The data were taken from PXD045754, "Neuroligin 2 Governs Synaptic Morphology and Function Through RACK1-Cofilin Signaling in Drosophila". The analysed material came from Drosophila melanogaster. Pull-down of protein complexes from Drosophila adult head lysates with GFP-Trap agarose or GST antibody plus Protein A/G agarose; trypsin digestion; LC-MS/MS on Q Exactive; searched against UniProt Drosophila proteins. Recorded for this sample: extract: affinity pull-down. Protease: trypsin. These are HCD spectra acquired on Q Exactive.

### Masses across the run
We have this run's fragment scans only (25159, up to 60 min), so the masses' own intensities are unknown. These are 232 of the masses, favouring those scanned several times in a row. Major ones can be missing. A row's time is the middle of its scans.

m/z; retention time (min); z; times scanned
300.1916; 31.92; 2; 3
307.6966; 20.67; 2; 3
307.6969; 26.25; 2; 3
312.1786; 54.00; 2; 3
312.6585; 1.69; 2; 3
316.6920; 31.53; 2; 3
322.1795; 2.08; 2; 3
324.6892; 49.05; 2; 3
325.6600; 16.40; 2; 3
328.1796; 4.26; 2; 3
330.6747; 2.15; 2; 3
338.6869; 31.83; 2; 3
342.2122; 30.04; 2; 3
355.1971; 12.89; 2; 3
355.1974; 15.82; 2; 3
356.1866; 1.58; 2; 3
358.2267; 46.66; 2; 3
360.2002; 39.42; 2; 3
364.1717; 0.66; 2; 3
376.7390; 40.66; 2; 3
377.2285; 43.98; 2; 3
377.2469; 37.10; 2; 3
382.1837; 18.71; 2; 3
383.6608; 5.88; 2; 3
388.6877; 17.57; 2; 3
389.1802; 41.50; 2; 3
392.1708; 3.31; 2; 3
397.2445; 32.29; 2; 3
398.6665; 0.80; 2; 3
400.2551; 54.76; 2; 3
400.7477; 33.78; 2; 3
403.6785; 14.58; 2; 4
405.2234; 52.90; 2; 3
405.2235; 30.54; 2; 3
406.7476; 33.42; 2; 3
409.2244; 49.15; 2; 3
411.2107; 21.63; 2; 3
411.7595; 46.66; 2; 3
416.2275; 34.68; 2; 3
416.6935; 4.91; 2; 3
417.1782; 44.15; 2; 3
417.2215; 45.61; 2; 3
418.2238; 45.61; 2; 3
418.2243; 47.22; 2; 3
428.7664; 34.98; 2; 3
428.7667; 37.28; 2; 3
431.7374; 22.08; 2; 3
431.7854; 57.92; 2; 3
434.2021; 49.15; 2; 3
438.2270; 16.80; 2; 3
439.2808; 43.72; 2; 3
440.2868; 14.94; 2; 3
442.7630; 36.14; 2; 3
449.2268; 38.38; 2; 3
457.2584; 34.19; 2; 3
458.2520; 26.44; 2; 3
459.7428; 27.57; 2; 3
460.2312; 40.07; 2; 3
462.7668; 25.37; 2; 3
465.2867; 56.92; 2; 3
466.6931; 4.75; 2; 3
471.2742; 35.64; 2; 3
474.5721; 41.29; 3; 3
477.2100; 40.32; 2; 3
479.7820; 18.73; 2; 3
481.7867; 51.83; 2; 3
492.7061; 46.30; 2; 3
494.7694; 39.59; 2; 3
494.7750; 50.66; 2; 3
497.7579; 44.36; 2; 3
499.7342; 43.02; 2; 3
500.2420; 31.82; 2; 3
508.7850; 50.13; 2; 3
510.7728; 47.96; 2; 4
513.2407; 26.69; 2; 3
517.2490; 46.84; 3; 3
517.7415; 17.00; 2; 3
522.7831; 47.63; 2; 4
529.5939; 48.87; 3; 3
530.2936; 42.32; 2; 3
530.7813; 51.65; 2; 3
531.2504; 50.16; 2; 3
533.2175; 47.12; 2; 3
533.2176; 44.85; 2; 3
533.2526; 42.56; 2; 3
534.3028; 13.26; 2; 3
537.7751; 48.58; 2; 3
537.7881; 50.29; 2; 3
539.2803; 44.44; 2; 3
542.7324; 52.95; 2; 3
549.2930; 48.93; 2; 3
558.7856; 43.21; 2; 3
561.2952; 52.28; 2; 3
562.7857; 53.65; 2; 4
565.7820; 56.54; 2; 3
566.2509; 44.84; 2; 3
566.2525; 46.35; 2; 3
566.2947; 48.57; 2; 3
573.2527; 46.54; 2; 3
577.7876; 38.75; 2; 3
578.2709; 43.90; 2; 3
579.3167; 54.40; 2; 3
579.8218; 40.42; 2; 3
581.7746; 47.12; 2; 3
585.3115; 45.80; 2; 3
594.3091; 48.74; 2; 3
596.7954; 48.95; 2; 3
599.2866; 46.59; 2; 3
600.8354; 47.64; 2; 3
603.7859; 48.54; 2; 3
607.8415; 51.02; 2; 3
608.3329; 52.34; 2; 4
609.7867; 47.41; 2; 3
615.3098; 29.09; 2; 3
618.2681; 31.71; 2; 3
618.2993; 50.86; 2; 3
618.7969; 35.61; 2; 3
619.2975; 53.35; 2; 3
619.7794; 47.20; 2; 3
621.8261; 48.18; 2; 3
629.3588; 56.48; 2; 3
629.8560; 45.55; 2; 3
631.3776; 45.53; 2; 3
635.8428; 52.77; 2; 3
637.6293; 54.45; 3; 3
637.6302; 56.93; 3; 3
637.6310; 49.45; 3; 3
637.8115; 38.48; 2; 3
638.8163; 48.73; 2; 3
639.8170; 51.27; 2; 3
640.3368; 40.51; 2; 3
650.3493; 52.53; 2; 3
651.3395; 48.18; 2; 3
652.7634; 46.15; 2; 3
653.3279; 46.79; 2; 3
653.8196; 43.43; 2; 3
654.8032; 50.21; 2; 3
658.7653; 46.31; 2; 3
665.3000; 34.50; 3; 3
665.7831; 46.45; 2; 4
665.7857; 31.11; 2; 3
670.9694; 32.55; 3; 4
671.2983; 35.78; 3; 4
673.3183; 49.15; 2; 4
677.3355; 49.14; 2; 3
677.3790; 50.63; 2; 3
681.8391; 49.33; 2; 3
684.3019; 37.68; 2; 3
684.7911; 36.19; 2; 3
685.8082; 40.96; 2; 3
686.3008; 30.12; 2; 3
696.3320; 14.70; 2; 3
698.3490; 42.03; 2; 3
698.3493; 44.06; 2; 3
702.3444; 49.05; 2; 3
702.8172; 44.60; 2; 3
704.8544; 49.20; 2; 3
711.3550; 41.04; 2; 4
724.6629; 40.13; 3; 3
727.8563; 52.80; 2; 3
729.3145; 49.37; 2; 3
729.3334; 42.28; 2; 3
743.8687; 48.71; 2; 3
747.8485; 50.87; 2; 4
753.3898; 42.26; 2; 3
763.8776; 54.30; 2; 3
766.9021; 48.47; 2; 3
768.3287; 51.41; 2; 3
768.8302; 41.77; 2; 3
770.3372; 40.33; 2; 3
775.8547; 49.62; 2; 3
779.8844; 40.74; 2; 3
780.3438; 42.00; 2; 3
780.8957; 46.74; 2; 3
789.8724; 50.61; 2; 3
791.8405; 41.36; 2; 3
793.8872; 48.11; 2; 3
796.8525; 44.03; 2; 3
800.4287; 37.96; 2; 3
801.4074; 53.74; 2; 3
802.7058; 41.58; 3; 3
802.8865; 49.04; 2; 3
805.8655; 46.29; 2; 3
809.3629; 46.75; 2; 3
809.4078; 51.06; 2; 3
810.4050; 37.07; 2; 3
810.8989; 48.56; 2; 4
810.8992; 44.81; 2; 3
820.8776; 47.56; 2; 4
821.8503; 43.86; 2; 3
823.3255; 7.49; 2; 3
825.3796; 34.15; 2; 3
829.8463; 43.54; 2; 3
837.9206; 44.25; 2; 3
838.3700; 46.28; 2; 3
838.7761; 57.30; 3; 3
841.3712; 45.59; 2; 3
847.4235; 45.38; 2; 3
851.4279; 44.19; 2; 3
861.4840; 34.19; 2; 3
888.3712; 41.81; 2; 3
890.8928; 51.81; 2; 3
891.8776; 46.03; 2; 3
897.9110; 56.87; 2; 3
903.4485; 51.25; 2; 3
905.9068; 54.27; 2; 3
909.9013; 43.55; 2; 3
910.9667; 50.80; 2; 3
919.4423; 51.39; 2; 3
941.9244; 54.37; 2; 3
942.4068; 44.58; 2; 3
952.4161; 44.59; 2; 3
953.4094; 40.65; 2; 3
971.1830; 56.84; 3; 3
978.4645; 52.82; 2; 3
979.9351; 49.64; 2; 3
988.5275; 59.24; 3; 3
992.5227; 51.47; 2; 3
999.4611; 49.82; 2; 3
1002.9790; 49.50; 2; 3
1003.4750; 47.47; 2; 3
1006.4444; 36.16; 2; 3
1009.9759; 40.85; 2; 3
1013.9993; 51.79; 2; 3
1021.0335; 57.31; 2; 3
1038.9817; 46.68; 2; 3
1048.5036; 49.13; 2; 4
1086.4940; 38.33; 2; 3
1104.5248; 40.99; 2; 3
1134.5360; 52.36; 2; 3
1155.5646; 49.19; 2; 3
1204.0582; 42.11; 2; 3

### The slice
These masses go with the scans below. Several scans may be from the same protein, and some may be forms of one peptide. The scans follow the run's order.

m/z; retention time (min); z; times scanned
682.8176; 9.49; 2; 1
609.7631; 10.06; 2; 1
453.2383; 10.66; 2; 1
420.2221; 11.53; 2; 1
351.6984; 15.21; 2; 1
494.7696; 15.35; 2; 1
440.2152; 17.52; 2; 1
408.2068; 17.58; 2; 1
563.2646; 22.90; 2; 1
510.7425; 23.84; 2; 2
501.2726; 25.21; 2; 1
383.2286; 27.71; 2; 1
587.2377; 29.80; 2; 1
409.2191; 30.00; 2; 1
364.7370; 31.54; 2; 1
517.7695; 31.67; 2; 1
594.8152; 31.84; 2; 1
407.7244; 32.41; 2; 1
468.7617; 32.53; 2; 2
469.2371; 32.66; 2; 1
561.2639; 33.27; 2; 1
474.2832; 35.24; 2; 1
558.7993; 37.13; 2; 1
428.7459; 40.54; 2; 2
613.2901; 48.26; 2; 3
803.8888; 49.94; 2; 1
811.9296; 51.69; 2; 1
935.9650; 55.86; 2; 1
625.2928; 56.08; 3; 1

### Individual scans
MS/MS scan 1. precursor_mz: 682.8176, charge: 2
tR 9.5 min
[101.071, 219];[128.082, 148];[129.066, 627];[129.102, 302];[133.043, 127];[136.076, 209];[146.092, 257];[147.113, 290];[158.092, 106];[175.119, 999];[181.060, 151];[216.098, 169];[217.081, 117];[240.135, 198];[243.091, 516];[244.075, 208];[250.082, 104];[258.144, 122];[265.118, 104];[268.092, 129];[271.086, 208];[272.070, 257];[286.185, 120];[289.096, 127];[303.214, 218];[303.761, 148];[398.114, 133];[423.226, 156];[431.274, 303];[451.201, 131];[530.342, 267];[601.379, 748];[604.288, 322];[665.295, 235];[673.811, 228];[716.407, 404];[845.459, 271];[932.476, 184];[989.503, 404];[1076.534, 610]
Peak identities: y1 175.119, y2 303.214, y3 431.274, y4 530.342, y5 601.379, y6 716.407, y7^2 423.226, y8 932.476, y9 989.503, y10 1076.534, b2 289.096, y1-NH3 158.092, y2-NH3 286.185, b2-H2O 271.086, b2-NH3 272.070, a1 101.071, precursor-H2O^2 673.811, internal SE 217.081, imm(C(cam)) 133.043
Best match: QC[+57.0215]SGSEDAVQKR
Confidence in the match: 99%

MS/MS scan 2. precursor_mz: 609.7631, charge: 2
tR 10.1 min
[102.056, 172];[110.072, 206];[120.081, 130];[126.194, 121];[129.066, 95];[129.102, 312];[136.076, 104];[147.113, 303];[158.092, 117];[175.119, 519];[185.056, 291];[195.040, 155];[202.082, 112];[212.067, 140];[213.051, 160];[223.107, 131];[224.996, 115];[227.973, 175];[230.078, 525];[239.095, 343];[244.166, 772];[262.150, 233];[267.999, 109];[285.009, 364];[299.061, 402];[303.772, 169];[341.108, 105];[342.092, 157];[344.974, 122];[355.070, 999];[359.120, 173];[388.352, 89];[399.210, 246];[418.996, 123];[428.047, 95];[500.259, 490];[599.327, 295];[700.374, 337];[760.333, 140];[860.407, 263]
Peak identities: y1 175.119, y2 262.150, y3 399.210, y4 500.259, y5 599.327, y6 700.374, y7 860.407, b2 230.078, b3 359.120, y1-NH3 158.092, b2-H2O 212.067, b2-NH3 213.051, b3-H2O 341.108, b3-NH3 342.092, a2 202.082, imm(E) 102.056, imm(H) 110.072
Best match: DNEC[+57.0215]TVTHSR
Confidence in the match: 99%

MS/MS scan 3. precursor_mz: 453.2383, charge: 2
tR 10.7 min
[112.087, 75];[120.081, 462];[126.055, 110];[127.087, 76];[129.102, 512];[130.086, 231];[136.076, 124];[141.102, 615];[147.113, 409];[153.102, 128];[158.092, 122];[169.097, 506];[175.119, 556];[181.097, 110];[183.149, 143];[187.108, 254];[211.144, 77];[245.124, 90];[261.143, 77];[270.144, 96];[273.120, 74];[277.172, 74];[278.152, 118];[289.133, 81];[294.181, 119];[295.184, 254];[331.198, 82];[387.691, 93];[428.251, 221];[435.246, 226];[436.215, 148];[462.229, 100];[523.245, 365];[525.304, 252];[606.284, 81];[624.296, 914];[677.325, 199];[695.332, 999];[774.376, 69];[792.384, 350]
Peak identities: y1 175.119, y4 436.215, y5 523.245, y6 624.296, y7 695.332, y8 792.384, b2 211.144, y1-NH3 158.092, y2-NH3 245.124, y6-H2O 606.284, y7-H2O 677.325, y8-H2O 774.376, y8-H2O^2 387.691, a2 183.149, internal PA-CO 141.102, internal PA 169.097, internal PAT 270.144, imm(R-NH3) 112.087
Best match: IPATSSSSR
Confidence in the match: 99%

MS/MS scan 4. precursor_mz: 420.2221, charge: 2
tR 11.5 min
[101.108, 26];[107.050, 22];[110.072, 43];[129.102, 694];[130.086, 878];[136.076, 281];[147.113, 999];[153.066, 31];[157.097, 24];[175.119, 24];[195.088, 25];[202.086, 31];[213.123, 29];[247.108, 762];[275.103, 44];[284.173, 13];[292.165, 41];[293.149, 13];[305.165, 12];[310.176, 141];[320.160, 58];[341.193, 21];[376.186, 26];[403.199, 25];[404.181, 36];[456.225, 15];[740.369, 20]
Peak identities: y1 147.113, y2 284.173, y3 341.193, y4 456.225, y7 740.369, b2 157.097, y1-NH3 130.086, a2 129.102, internal GH 195.088, imm(K) 101.108, imm(H) 110.072
Best match: VGNLDGHK
Confidence in the match: 99%

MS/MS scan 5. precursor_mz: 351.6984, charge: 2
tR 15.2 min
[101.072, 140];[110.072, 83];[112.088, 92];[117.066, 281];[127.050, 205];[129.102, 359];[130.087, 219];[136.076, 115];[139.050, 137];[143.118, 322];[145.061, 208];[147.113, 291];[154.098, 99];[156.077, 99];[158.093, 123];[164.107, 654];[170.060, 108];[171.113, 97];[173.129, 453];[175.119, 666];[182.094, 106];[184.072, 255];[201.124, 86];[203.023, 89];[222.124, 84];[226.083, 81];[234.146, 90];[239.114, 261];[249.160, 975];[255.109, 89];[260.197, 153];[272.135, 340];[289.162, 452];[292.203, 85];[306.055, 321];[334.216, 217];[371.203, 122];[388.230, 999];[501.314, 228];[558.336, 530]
Peak identities: y1 175.119, y2 289.162, y3 388.230, y4 501.314, y5 558.336, b2 145.061, y1-NH3 158.093, y2-NH3 272.135, y3-NH3 371.203, b2-H2O 127.050, b3-H2O 184.072, a2 117.066, internal GL-CO 143.118, internal GL 171.113, imm(R-NH3) 112.088
Best match: GSGLVNR
Confidence in the match: 99%

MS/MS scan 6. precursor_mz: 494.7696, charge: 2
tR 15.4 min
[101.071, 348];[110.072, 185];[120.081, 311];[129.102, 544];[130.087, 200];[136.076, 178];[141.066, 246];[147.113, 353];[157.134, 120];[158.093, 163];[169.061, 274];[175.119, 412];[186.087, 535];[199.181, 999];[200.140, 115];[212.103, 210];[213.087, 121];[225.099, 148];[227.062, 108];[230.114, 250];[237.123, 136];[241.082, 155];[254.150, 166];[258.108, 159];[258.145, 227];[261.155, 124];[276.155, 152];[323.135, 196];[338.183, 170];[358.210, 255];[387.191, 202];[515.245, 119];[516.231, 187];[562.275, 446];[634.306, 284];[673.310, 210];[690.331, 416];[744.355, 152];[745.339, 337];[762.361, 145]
Peak identities: y1 147.113, y2 276.155, y5 634.306, y6 762.361, y1-H2O 129.102, y1-NH3 130.087, y2-H2O 258.145, y3-H2O 387.191, y4-H2O 515.245, y4-NH3 516.231, y6-H2O 744.355, y6-NH3 745.339, a2 199.181, imm(Q) 101.071
Best match: LIQTQEEK
Confidence in the match: 99%

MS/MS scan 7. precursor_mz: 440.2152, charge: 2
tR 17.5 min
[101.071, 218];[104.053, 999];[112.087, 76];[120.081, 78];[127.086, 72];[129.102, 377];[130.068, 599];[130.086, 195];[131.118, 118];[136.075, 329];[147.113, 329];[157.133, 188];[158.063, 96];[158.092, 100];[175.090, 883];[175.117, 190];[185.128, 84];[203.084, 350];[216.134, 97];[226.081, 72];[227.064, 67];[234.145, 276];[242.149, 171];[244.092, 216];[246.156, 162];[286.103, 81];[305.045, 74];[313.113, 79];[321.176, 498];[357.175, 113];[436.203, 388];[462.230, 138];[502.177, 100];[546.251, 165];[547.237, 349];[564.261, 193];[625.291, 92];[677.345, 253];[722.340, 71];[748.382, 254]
Peak identities: y1 147.113, y2 234.145, y3 321.176, y4 436.203, y5 564.261, y6 677.345, y7 748.382, b2 203.084, y1-H2O 129.102, y1-NH3 130.086, y2-H2O 216.134, y5-H2O 546.251, y5-NH3 547.237, a2 175.090, internal AL-CO 157.133, internal AL 185.128, internal LQ 242.149, internal QD 244.092, internal LQD 357.175, imm(Q) 101.071, imm(M) 104.053
Best match: MALQDSSK
Confidence in the match: 99%

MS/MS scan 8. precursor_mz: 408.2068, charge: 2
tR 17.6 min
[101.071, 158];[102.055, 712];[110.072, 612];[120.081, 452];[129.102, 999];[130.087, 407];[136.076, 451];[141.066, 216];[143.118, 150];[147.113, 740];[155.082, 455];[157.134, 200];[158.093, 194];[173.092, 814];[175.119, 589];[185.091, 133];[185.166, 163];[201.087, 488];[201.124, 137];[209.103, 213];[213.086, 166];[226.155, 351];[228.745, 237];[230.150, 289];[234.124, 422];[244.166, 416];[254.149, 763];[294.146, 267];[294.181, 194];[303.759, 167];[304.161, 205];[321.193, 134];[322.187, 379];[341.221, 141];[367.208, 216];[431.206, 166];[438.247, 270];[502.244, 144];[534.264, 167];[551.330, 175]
Peak identities: y1 147.113, y2 294.146, y3 431.206, y4 502.244, b2 201.087, y1-H2O 129.102, y1-NH3 130.087, y2-CH4SO 230.150, y3-CH4SO 367.208, y4-CH4SO 438.247, y5-CH4SO 551.330, a2 173.092, internal LAH 322.187, imm(E) 102.055, imm(H) 110.072
Best match: AELAHM[+15.9949]K
Confidence in the match: 99%

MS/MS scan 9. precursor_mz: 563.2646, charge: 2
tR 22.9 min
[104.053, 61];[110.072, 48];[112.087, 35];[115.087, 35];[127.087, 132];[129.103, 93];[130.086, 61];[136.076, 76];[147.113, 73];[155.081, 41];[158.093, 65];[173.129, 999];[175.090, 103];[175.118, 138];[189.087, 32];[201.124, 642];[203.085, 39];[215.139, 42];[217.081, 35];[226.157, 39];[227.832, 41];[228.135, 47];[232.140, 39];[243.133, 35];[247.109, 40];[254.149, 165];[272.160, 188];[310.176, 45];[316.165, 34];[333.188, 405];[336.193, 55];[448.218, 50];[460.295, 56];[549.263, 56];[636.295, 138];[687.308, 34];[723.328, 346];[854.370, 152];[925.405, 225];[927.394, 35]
Peak identities: y1 175.118, y2 232.140, y3 333.188, y4 448.218, y5 549.263, y6 636.295, y7 723.328, y8 854.370, y9 925.405, b2 201.124, b3 272.160, y1-NH3 158.093, y3-NH3 316.165, b3-H2O 254.149, a2 173.129, internal AM-CO 175.090, internal ST 189.087, internal AM 203.085, internal TD 217.081, imm(M) 104.053, imm(R-NH3) 112.087
Best match: SLAMSSTDTGR
Confidence in the match: 99%

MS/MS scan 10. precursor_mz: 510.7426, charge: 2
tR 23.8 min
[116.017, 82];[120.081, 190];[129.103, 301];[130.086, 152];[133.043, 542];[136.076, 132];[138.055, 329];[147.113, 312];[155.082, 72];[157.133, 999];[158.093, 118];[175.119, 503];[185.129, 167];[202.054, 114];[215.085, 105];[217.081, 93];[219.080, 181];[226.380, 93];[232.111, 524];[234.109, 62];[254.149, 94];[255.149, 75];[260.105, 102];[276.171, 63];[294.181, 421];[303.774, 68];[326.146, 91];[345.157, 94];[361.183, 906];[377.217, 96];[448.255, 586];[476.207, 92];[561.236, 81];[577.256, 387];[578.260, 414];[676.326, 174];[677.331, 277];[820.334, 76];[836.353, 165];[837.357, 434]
Peak identities: y1 175.119, y3 361.183, y4 476.207, y5 577.256, y6 676.326, y7 836.353, b2 185.129, b3 345.157, y1-NH3 158.093, a2 157.133, imm(C(cam)) 133.043
Best match: AIC[+57.0215]VTDGER
Confidence in the match: 99%

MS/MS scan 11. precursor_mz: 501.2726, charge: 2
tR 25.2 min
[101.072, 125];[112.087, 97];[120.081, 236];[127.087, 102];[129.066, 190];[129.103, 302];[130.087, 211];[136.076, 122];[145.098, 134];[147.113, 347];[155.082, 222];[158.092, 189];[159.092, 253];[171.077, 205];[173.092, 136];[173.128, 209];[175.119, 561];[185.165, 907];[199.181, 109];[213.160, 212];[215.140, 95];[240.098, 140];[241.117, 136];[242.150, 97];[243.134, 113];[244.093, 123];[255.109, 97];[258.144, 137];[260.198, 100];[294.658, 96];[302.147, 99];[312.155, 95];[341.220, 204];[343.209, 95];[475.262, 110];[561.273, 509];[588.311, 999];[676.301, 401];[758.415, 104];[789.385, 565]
Peak identities: y1 175.119, y5 561.273, y6 676.301, y7 789.385, b2 213.160, y1-NH3 158.092, a2 185.165, imm(R-NH3) 112.087
Best match: LVIDNNTGR
Confidence in the match: 99%

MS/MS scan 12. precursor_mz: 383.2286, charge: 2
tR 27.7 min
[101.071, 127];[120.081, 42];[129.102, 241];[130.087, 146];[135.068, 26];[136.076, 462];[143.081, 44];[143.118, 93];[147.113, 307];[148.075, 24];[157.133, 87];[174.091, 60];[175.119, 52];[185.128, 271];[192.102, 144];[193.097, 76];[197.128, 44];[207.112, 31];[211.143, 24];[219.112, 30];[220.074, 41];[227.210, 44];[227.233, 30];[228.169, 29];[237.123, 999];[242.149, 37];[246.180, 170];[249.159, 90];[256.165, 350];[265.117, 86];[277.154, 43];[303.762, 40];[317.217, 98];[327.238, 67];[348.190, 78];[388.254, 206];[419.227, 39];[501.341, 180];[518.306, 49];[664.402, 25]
Peak identities: y1 147.113, y2 246.180, y3 317.217, y4 388.254, y5 501.341, y6 664.402, b2 265.117, y1-H2O 129.102, y1-NH3 130.087, y2-H2O 228.169, a2 237.123, internal AA 143.081, internal IA-CO 157.133, internal IA 185.128, internal AAV 242.149, internal YI-CO 249.159, internal IAA 256.165, internal YI 277.154, internal YIA 348.190, internal YIAA 419.227, imm(Y) 136.076
Best match: TYIAAVK
Confidence in the match: 99%

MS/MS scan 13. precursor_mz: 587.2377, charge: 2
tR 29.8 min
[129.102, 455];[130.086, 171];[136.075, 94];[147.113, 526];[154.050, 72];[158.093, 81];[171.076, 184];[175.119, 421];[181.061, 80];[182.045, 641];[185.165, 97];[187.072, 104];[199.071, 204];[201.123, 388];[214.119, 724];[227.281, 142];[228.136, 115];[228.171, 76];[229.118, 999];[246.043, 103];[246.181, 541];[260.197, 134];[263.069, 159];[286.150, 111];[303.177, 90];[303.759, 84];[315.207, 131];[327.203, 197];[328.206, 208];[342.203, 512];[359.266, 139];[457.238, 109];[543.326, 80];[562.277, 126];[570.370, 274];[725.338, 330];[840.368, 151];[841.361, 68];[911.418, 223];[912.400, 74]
Peak identities: y1 175.119, y2 303.177, y4 562.277, y5 725.338, y6 840.368, b2 263.069, y1-NH3 158.093, y2-NH3 286.150, b2-CH4SO 199.071, imm(Y) 136.075
Best match: DM[+15.9949]ADYC[+57.0215]VQR
Confidence in the match: 99%

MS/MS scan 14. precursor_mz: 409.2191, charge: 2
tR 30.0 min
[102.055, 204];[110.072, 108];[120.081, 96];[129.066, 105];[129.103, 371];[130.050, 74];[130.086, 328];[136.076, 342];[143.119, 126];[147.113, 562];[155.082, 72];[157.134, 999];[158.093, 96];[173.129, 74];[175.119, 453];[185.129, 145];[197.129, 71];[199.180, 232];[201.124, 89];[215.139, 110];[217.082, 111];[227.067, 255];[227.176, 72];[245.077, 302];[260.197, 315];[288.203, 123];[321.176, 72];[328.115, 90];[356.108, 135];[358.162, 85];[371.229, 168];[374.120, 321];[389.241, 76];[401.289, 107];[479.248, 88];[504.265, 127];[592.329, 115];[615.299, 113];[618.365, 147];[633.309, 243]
Peak identities: y1 147.113, y2 260.197, y3 389.241, y4 504.265, y5 633.309, b2 185.129, y1-H2O 129.103, y1-NH3 130.086, y3-H2O 371.229, y5-H2O 615.299, a2 157.134, internal EDE-H2O 356.108, internal LED 358.162, internal EDE 374.120, imm(E) 102.055
Best match: ALEDEIK
Confidence in the match: 99%

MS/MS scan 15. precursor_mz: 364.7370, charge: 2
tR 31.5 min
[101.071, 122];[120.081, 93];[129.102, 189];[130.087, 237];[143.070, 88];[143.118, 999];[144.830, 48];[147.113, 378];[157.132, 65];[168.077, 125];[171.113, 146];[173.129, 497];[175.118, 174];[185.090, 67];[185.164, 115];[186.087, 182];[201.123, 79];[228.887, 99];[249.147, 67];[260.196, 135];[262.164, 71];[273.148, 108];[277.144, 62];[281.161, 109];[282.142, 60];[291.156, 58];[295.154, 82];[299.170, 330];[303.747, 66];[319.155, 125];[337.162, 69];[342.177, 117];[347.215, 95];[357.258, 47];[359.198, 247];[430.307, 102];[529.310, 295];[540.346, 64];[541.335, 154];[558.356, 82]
Peak identities: y1 147.113, y2 260.196, y4 430.307, y5 558.356, b2 171.113, b3 299.170, y1-H2O 129.102, y1-NH3 130.087, y5-NH3 541.335, b3-H2O 281.161, b3-NH3 282.142, a2 143.118, internal QG 186.087, imm(Q) 101.071
Best match: AVQGLIK
Confidence in the match: 40%
Close rivals: AVQGLLK, probability 40%; another sequence or form, probability 20%
I/L variants: identical fragment masses.

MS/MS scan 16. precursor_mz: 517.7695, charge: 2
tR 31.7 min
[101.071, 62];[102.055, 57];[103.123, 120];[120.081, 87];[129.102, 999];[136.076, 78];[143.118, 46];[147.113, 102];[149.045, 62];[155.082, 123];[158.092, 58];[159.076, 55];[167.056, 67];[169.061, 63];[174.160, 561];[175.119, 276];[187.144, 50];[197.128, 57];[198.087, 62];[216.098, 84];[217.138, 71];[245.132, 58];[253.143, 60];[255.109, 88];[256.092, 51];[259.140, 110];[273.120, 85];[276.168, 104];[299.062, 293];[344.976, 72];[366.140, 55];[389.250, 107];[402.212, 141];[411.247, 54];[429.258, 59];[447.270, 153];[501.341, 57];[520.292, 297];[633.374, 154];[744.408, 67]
Peak identities: y1 175.119, y2 276.168, y3 389.250, y4 520.292, y5 633.374, y1-NH3 158.092, y2-NH3 259.140, y6-NH3 744.408, b2-H2O 169.061, b3-H2O 256.092, a1 102.055, a2 159.076, internal GSQ-H2O 255.109, internal GSQ 273.120, imm(Q) 101.071
Best match: EGSQIMITR
Confidence in the match: 98%

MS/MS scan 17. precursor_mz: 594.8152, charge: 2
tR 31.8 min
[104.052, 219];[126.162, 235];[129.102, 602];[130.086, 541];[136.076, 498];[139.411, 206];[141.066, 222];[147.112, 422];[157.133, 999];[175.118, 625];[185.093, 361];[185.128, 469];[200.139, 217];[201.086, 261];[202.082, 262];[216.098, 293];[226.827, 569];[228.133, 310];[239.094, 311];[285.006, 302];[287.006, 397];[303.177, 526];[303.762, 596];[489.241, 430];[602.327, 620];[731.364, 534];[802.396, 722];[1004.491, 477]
Peak identities: y1 175.118, y2 303.177, y4 489.241, y5 602.327, y6 731.364, y7 802.396, y9 1004.491, b2 185.128, a2 157.133, internal AE 201.086
Best match: ALTTAELGEQR
Confidence in the match: 99%

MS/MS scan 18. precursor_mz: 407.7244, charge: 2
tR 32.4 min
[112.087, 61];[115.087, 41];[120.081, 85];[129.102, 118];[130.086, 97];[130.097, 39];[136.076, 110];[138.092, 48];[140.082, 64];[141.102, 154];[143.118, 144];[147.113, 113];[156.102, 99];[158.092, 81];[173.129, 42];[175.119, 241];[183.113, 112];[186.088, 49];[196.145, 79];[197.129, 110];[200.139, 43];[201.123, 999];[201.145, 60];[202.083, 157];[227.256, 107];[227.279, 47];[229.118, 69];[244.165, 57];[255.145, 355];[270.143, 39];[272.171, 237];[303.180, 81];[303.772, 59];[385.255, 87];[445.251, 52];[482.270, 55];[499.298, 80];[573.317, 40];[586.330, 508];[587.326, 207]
Peak identities: y1 175.119, y2 272.171, y3 385.255, y4 499.298, y5 586.330, b2 229.118, y1-NH3 158.092, y2-NH3 255.145, y4-NH3 482.270, a2 201.123, internal SN 202.083, imm(R-NH3) 112.087
Best match: DLSNLPR
Confidence in the match: 98%

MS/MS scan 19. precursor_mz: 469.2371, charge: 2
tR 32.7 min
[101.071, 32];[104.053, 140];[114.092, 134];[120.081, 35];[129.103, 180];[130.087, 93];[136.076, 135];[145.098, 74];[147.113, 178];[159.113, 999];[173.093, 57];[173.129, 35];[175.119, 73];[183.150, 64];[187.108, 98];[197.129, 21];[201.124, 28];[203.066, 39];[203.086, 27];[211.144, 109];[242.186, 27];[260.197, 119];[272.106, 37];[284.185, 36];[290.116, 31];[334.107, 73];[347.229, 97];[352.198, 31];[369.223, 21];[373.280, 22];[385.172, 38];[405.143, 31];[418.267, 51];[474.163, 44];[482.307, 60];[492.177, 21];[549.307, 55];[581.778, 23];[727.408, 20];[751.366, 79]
Peak identities: y1 147.113, y2 260.197, y3 347.229, y4 418.267, y5 549.307, y7 751.366, b2 187.108, y1-H2O 129.103, y1-NH3 130.087, y2-H2O 242.186, y4-NH3^2 201.124, a2 159.113, internal SD 203.066, internal MA 203.086, internal MAS-H2O 272.106, internal MAS 290.116, internal SDM 334.107, internal SDMA 405.143, imm(M) 104.053
Best match: SVSDMASLK
Confidence in the match: 99%

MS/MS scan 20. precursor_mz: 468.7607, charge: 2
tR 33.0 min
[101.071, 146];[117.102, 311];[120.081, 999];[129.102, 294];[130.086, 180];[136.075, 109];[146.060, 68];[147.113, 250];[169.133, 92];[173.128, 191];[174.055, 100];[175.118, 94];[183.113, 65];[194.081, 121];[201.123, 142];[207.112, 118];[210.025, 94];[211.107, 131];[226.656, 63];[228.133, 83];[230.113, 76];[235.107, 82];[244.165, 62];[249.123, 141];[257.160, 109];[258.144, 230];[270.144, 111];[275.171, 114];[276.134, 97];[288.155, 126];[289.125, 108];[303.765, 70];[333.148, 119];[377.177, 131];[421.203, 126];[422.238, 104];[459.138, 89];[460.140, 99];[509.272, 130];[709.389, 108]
Peak identities: y1 147.113, y2 275.171, y3 422.238, y4 509.272, y6 709.389, b2 228.133, y1-H2O 129.102, y1-NH3 130.086, y2-H2O 257.160, y2-NH3 258.144, b2-NH3 211.107, internal SLS-H2O 270.144, internal SLS 288.155, imm(Q) 101.071, imm(F) 120.081
Best match: VQSLSFQK
Confidence in the match: 98%

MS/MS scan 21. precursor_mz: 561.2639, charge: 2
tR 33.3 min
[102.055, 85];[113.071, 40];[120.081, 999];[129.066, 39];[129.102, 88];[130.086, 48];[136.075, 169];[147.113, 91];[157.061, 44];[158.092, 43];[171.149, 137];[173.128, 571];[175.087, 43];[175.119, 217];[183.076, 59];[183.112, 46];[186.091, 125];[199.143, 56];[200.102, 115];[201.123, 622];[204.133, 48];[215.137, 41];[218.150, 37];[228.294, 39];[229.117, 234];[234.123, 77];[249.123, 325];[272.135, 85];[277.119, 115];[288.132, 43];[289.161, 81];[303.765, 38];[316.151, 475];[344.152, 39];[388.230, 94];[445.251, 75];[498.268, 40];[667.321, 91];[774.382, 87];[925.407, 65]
Peak identities: no assignments
Best match: not identified

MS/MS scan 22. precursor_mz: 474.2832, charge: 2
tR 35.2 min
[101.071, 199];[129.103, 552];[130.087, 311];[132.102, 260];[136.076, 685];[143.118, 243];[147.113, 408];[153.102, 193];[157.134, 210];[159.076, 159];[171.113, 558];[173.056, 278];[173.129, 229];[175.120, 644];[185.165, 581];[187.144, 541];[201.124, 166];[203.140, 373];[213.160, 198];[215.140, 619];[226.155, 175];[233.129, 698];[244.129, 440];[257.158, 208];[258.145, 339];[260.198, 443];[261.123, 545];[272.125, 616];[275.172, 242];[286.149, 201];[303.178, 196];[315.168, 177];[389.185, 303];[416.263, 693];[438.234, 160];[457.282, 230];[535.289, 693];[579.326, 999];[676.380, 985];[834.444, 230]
Peak identities: y1 147.113, y2 275.172, y3 438.234, y4 535.289, b2 213.160, y1-H2O 129.103, y1-NH3 130.087, y2-NH3 258.145, a2 185.165, internal PYQ 389.185, imm(Q) 101.071, imm(Y) 136.076
Best match: VLTVPYQK
Confidence in the match: 99%
Likely co-fragmented peptide: LGTPYLQR (2+, m/z 474.27): b2 171.113, y1 175.120, y2 303.178, y3 416.263, y4 579.326, y5 676.380, y7 834.444

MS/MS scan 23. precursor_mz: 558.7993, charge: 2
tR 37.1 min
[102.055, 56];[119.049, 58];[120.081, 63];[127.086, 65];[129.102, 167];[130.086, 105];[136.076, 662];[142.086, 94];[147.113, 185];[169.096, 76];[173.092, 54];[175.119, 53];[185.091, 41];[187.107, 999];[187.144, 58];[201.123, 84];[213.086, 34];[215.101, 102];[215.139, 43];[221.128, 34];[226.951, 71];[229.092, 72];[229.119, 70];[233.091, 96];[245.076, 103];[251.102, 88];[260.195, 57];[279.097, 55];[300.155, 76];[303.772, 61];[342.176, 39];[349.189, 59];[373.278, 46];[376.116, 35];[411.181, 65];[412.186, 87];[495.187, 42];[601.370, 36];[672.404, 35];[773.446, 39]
Peak identities: y1 147.113, y2 260.195, y3 373.278, y5 601.370, y6 672.404, y7 773.446, b2 215.101, y1-H2O 129.102, y1-NH3 130.086, a2 187.107, internal NNL 342.176, imm(E) 102.055
Best match: DVETANNLLK
Confidence in the match: 99%

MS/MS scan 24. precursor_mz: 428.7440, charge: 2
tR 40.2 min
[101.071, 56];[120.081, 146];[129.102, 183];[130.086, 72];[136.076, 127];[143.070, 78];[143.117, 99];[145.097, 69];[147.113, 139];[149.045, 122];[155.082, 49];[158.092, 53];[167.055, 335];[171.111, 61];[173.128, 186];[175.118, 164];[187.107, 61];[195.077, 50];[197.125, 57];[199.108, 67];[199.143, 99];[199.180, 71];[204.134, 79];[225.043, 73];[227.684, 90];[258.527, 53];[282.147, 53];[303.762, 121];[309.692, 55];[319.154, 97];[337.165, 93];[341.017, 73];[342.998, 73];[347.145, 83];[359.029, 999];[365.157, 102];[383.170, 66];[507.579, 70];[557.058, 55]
Peak identities: no assignments
Best match: unassigned

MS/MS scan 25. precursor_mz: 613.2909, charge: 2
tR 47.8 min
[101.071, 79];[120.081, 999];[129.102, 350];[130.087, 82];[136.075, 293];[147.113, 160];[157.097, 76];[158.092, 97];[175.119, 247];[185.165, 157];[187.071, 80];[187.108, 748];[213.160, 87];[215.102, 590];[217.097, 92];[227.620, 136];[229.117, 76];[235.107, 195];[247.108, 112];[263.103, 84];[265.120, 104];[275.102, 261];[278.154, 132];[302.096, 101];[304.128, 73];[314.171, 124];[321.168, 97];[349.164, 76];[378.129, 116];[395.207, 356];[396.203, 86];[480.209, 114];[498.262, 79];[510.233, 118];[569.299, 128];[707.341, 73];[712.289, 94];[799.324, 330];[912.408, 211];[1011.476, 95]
Peak identities: y1 175.119, y3 395.207, y4 510.233, y6 712.289, y7 799.324, y8 912.408, y9 1011.476, b2 215.102, b3 314.171, y1-NH3 158.092, y5-H2O^2 304.128, a2 187.108, internal VL-CO 185.165, internal VL 213.160, imm(Y) 136.075
Best match: DVVLSSDDYGR
Confidence in the match: 99%

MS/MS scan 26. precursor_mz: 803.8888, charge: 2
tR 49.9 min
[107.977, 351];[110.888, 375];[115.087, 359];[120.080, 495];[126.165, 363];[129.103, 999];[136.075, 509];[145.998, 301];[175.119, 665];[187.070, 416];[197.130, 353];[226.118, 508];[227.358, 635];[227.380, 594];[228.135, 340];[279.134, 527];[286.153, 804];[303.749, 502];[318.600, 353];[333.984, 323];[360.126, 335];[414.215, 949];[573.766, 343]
Peak identities: no assignments
Best match: no confident match

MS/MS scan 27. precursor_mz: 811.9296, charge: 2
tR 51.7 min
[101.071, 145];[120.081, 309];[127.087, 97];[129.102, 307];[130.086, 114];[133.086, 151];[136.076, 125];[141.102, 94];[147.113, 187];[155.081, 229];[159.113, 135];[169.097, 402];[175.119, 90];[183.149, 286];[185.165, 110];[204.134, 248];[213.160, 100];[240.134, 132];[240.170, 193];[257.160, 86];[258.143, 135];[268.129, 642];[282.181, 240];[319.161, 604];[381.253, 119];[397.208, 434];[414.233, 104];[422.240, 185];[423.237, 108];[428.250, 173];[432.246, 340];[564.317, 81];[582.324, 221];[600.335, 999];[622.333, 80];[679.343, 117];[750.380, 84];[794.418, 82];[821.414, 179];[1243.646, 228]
Peak identities: y1 147.113, y3 422.240, y5 564.317, y7 821.414, b3 268.129, y1-H2O 129.102, y1-NH3 130.086, y2-H2O 257.160, y2-NH3 258.143, a3 240.134, internal PPLNQE 679.343, imm(Q) 101.071, imm(F) 120.081
Best match: [+42.0106]-AGPLPPLNQEAAFQK
Confidence in the match: 90%

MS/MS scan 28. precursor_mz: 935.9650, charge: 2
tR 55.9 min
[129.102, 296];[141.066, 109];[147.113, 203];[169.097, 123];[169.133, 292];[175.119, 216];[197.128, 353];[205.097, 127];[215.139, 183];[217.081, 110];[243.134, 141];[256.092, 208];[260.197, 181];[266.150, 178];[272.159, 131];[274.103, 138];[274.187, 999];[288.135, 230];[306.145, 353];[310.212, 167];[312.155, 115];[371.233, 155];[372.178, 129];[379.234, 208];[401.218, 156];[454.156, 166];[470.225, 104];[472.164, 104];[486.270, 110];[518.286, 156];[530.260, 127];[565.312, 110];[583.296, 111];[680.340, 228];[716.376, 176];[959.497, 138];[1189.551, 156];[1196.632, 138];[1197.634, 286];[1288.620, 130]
Peak identities: y1 175.119, y2 274.187, y4 486.270, y6 716.376, y8 959.497, y10 1189.551, y11 1288.620, b3 274.103, b5 470.225, b2-H2O 141.066, b3-H2O 256.092, internal PVL 310.212, internal DPV 312.155
Best match: GTDPVLVDDKDVMPDVR
Confidence in the match: 99%

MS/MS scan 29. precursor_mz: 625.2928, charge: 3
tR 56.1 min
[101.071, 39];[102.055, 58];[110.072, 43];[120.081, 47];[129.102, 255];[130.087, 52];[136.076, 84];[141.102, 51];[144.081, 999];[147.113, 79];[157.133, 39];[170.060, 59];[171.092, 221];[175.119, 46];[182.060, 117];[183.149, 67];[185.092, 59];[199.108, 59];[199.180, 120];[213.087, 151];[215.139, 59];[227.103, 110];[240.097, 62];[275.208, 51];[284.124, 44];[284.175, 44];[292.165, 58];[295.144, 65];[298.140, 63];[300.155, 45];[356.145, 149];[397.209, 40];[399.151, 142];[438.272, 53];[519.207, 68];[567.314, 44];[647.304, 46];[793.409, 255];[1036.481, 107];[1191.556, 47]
Peak identities: no assignments
Best match: unknown

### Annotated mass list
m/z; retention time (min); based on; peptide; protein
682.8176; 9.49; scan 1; QC[+57.0215]SGSEDAVQKR; alpha-Spec
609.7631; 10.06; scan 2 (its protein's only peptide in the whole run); DNEC[+57.0215]TVTHSR; FI10950p (B9EQX1) (rests on one peptide)
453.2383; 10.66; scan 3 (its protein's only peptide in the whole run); IPATSSSSR; Jon65Aiv (rests on one peptide)
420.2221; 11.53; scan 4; VGNLDGHK; Men-b
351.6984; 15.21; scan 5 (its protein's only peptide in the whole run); GSGLVNR; ATPsynG (rests on one peptide)
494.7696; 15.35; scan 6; LIQTQEEK; kst
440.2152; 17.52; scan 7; MALQDSSK; LManIII
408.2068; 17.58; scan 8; AELAHM[+15.9949]K; Pgi
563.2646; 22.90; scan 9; SLAMSSTDTGR; kst
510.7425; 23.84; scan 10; AIC[+57.0215]VTDGER; Men-b
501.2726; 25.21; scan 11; LVIDNNTGR; LManIII
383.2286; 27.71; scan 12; TYIAAVK; alpha-Spec
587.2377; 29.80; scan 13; DM[+15.9949]ADYC[+57.0215]VQR; alpha-Spec
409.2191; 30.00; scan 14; ALEDEIK; kst
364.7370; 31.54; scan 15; AVQGLIK (only a guess); alpha-Spec (or a close relative), if the peptide is right
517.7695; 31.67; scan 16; EGSQIMITR; dpa
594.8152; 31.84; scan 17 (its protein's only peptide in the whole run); ALTTAELGEQR; RE24176p (Q8IMF4) (rests on one peptide)
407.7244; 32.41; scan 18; DLSNLPR; kst
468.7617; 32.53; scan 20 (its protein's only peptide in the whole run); VQSLSFQK; Ntf-2r (rests on one peptide)
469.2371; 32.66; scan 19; SVSDMASLK; dnc
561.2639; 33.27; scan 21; no label; -
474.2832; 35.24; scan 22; VLTVPYQK; dpa
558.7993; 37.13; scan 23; DVETANNLLK; kst
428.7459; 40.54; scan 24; no label; -
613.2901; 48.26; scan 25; DVVLSSDDYGR; alpha-Spec
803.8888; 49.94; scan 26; no label; -
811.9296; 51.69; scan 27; [+42.0106]-AGPLPPLNQEAAFQK; Pgi
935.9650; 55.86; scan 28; GTDPVLVDDKDVMPDVR; Pgi
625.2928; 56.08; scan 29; no label; -

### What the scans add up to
- Scans 1, 12, 13 and 25: 4 peptides of Spectrin alpha chain (alpha-Spec, P13395). These scans cover residues 278-288, 1569-1580, 1610-1616 and 2378-2386 of its 2415 residues. Scan 15 may belong here too.
- Scans 4 and 10: 2 peptides of Malic enzyme (Men-b, E1JIZ4). These scans cover residues 185-193 and 384-391 of its 624 residues.
- Scans 6, 9, 14, 18 and 23: 5 peptides of Karst, isoform E (kst, A8JNJ6). These scans cover residues 700-706, 1268-1277, 1478-1484, 2235-2242 and 2531-2541 of its 4337 residues.
- Scans 7 and 11: 2 peptides of Alpha-mannosidase (LManIII, Q9VLI2). These scans cover residues 615-623 and 773-780 of its 1003 residues.
- Scans 8, 27 and 28: 3 peptides of Glucose-6-phosphate isomerase (Pgi, P52029). These scans cover residues 2-16 and 112-135 of its 558 residues.
- Scans 16 and 22: 2 peptides of DNA replication licensing factor MCM4 (dpa, Q26454). These scans cover residues 817-824 and 831-839 of its 866 residues.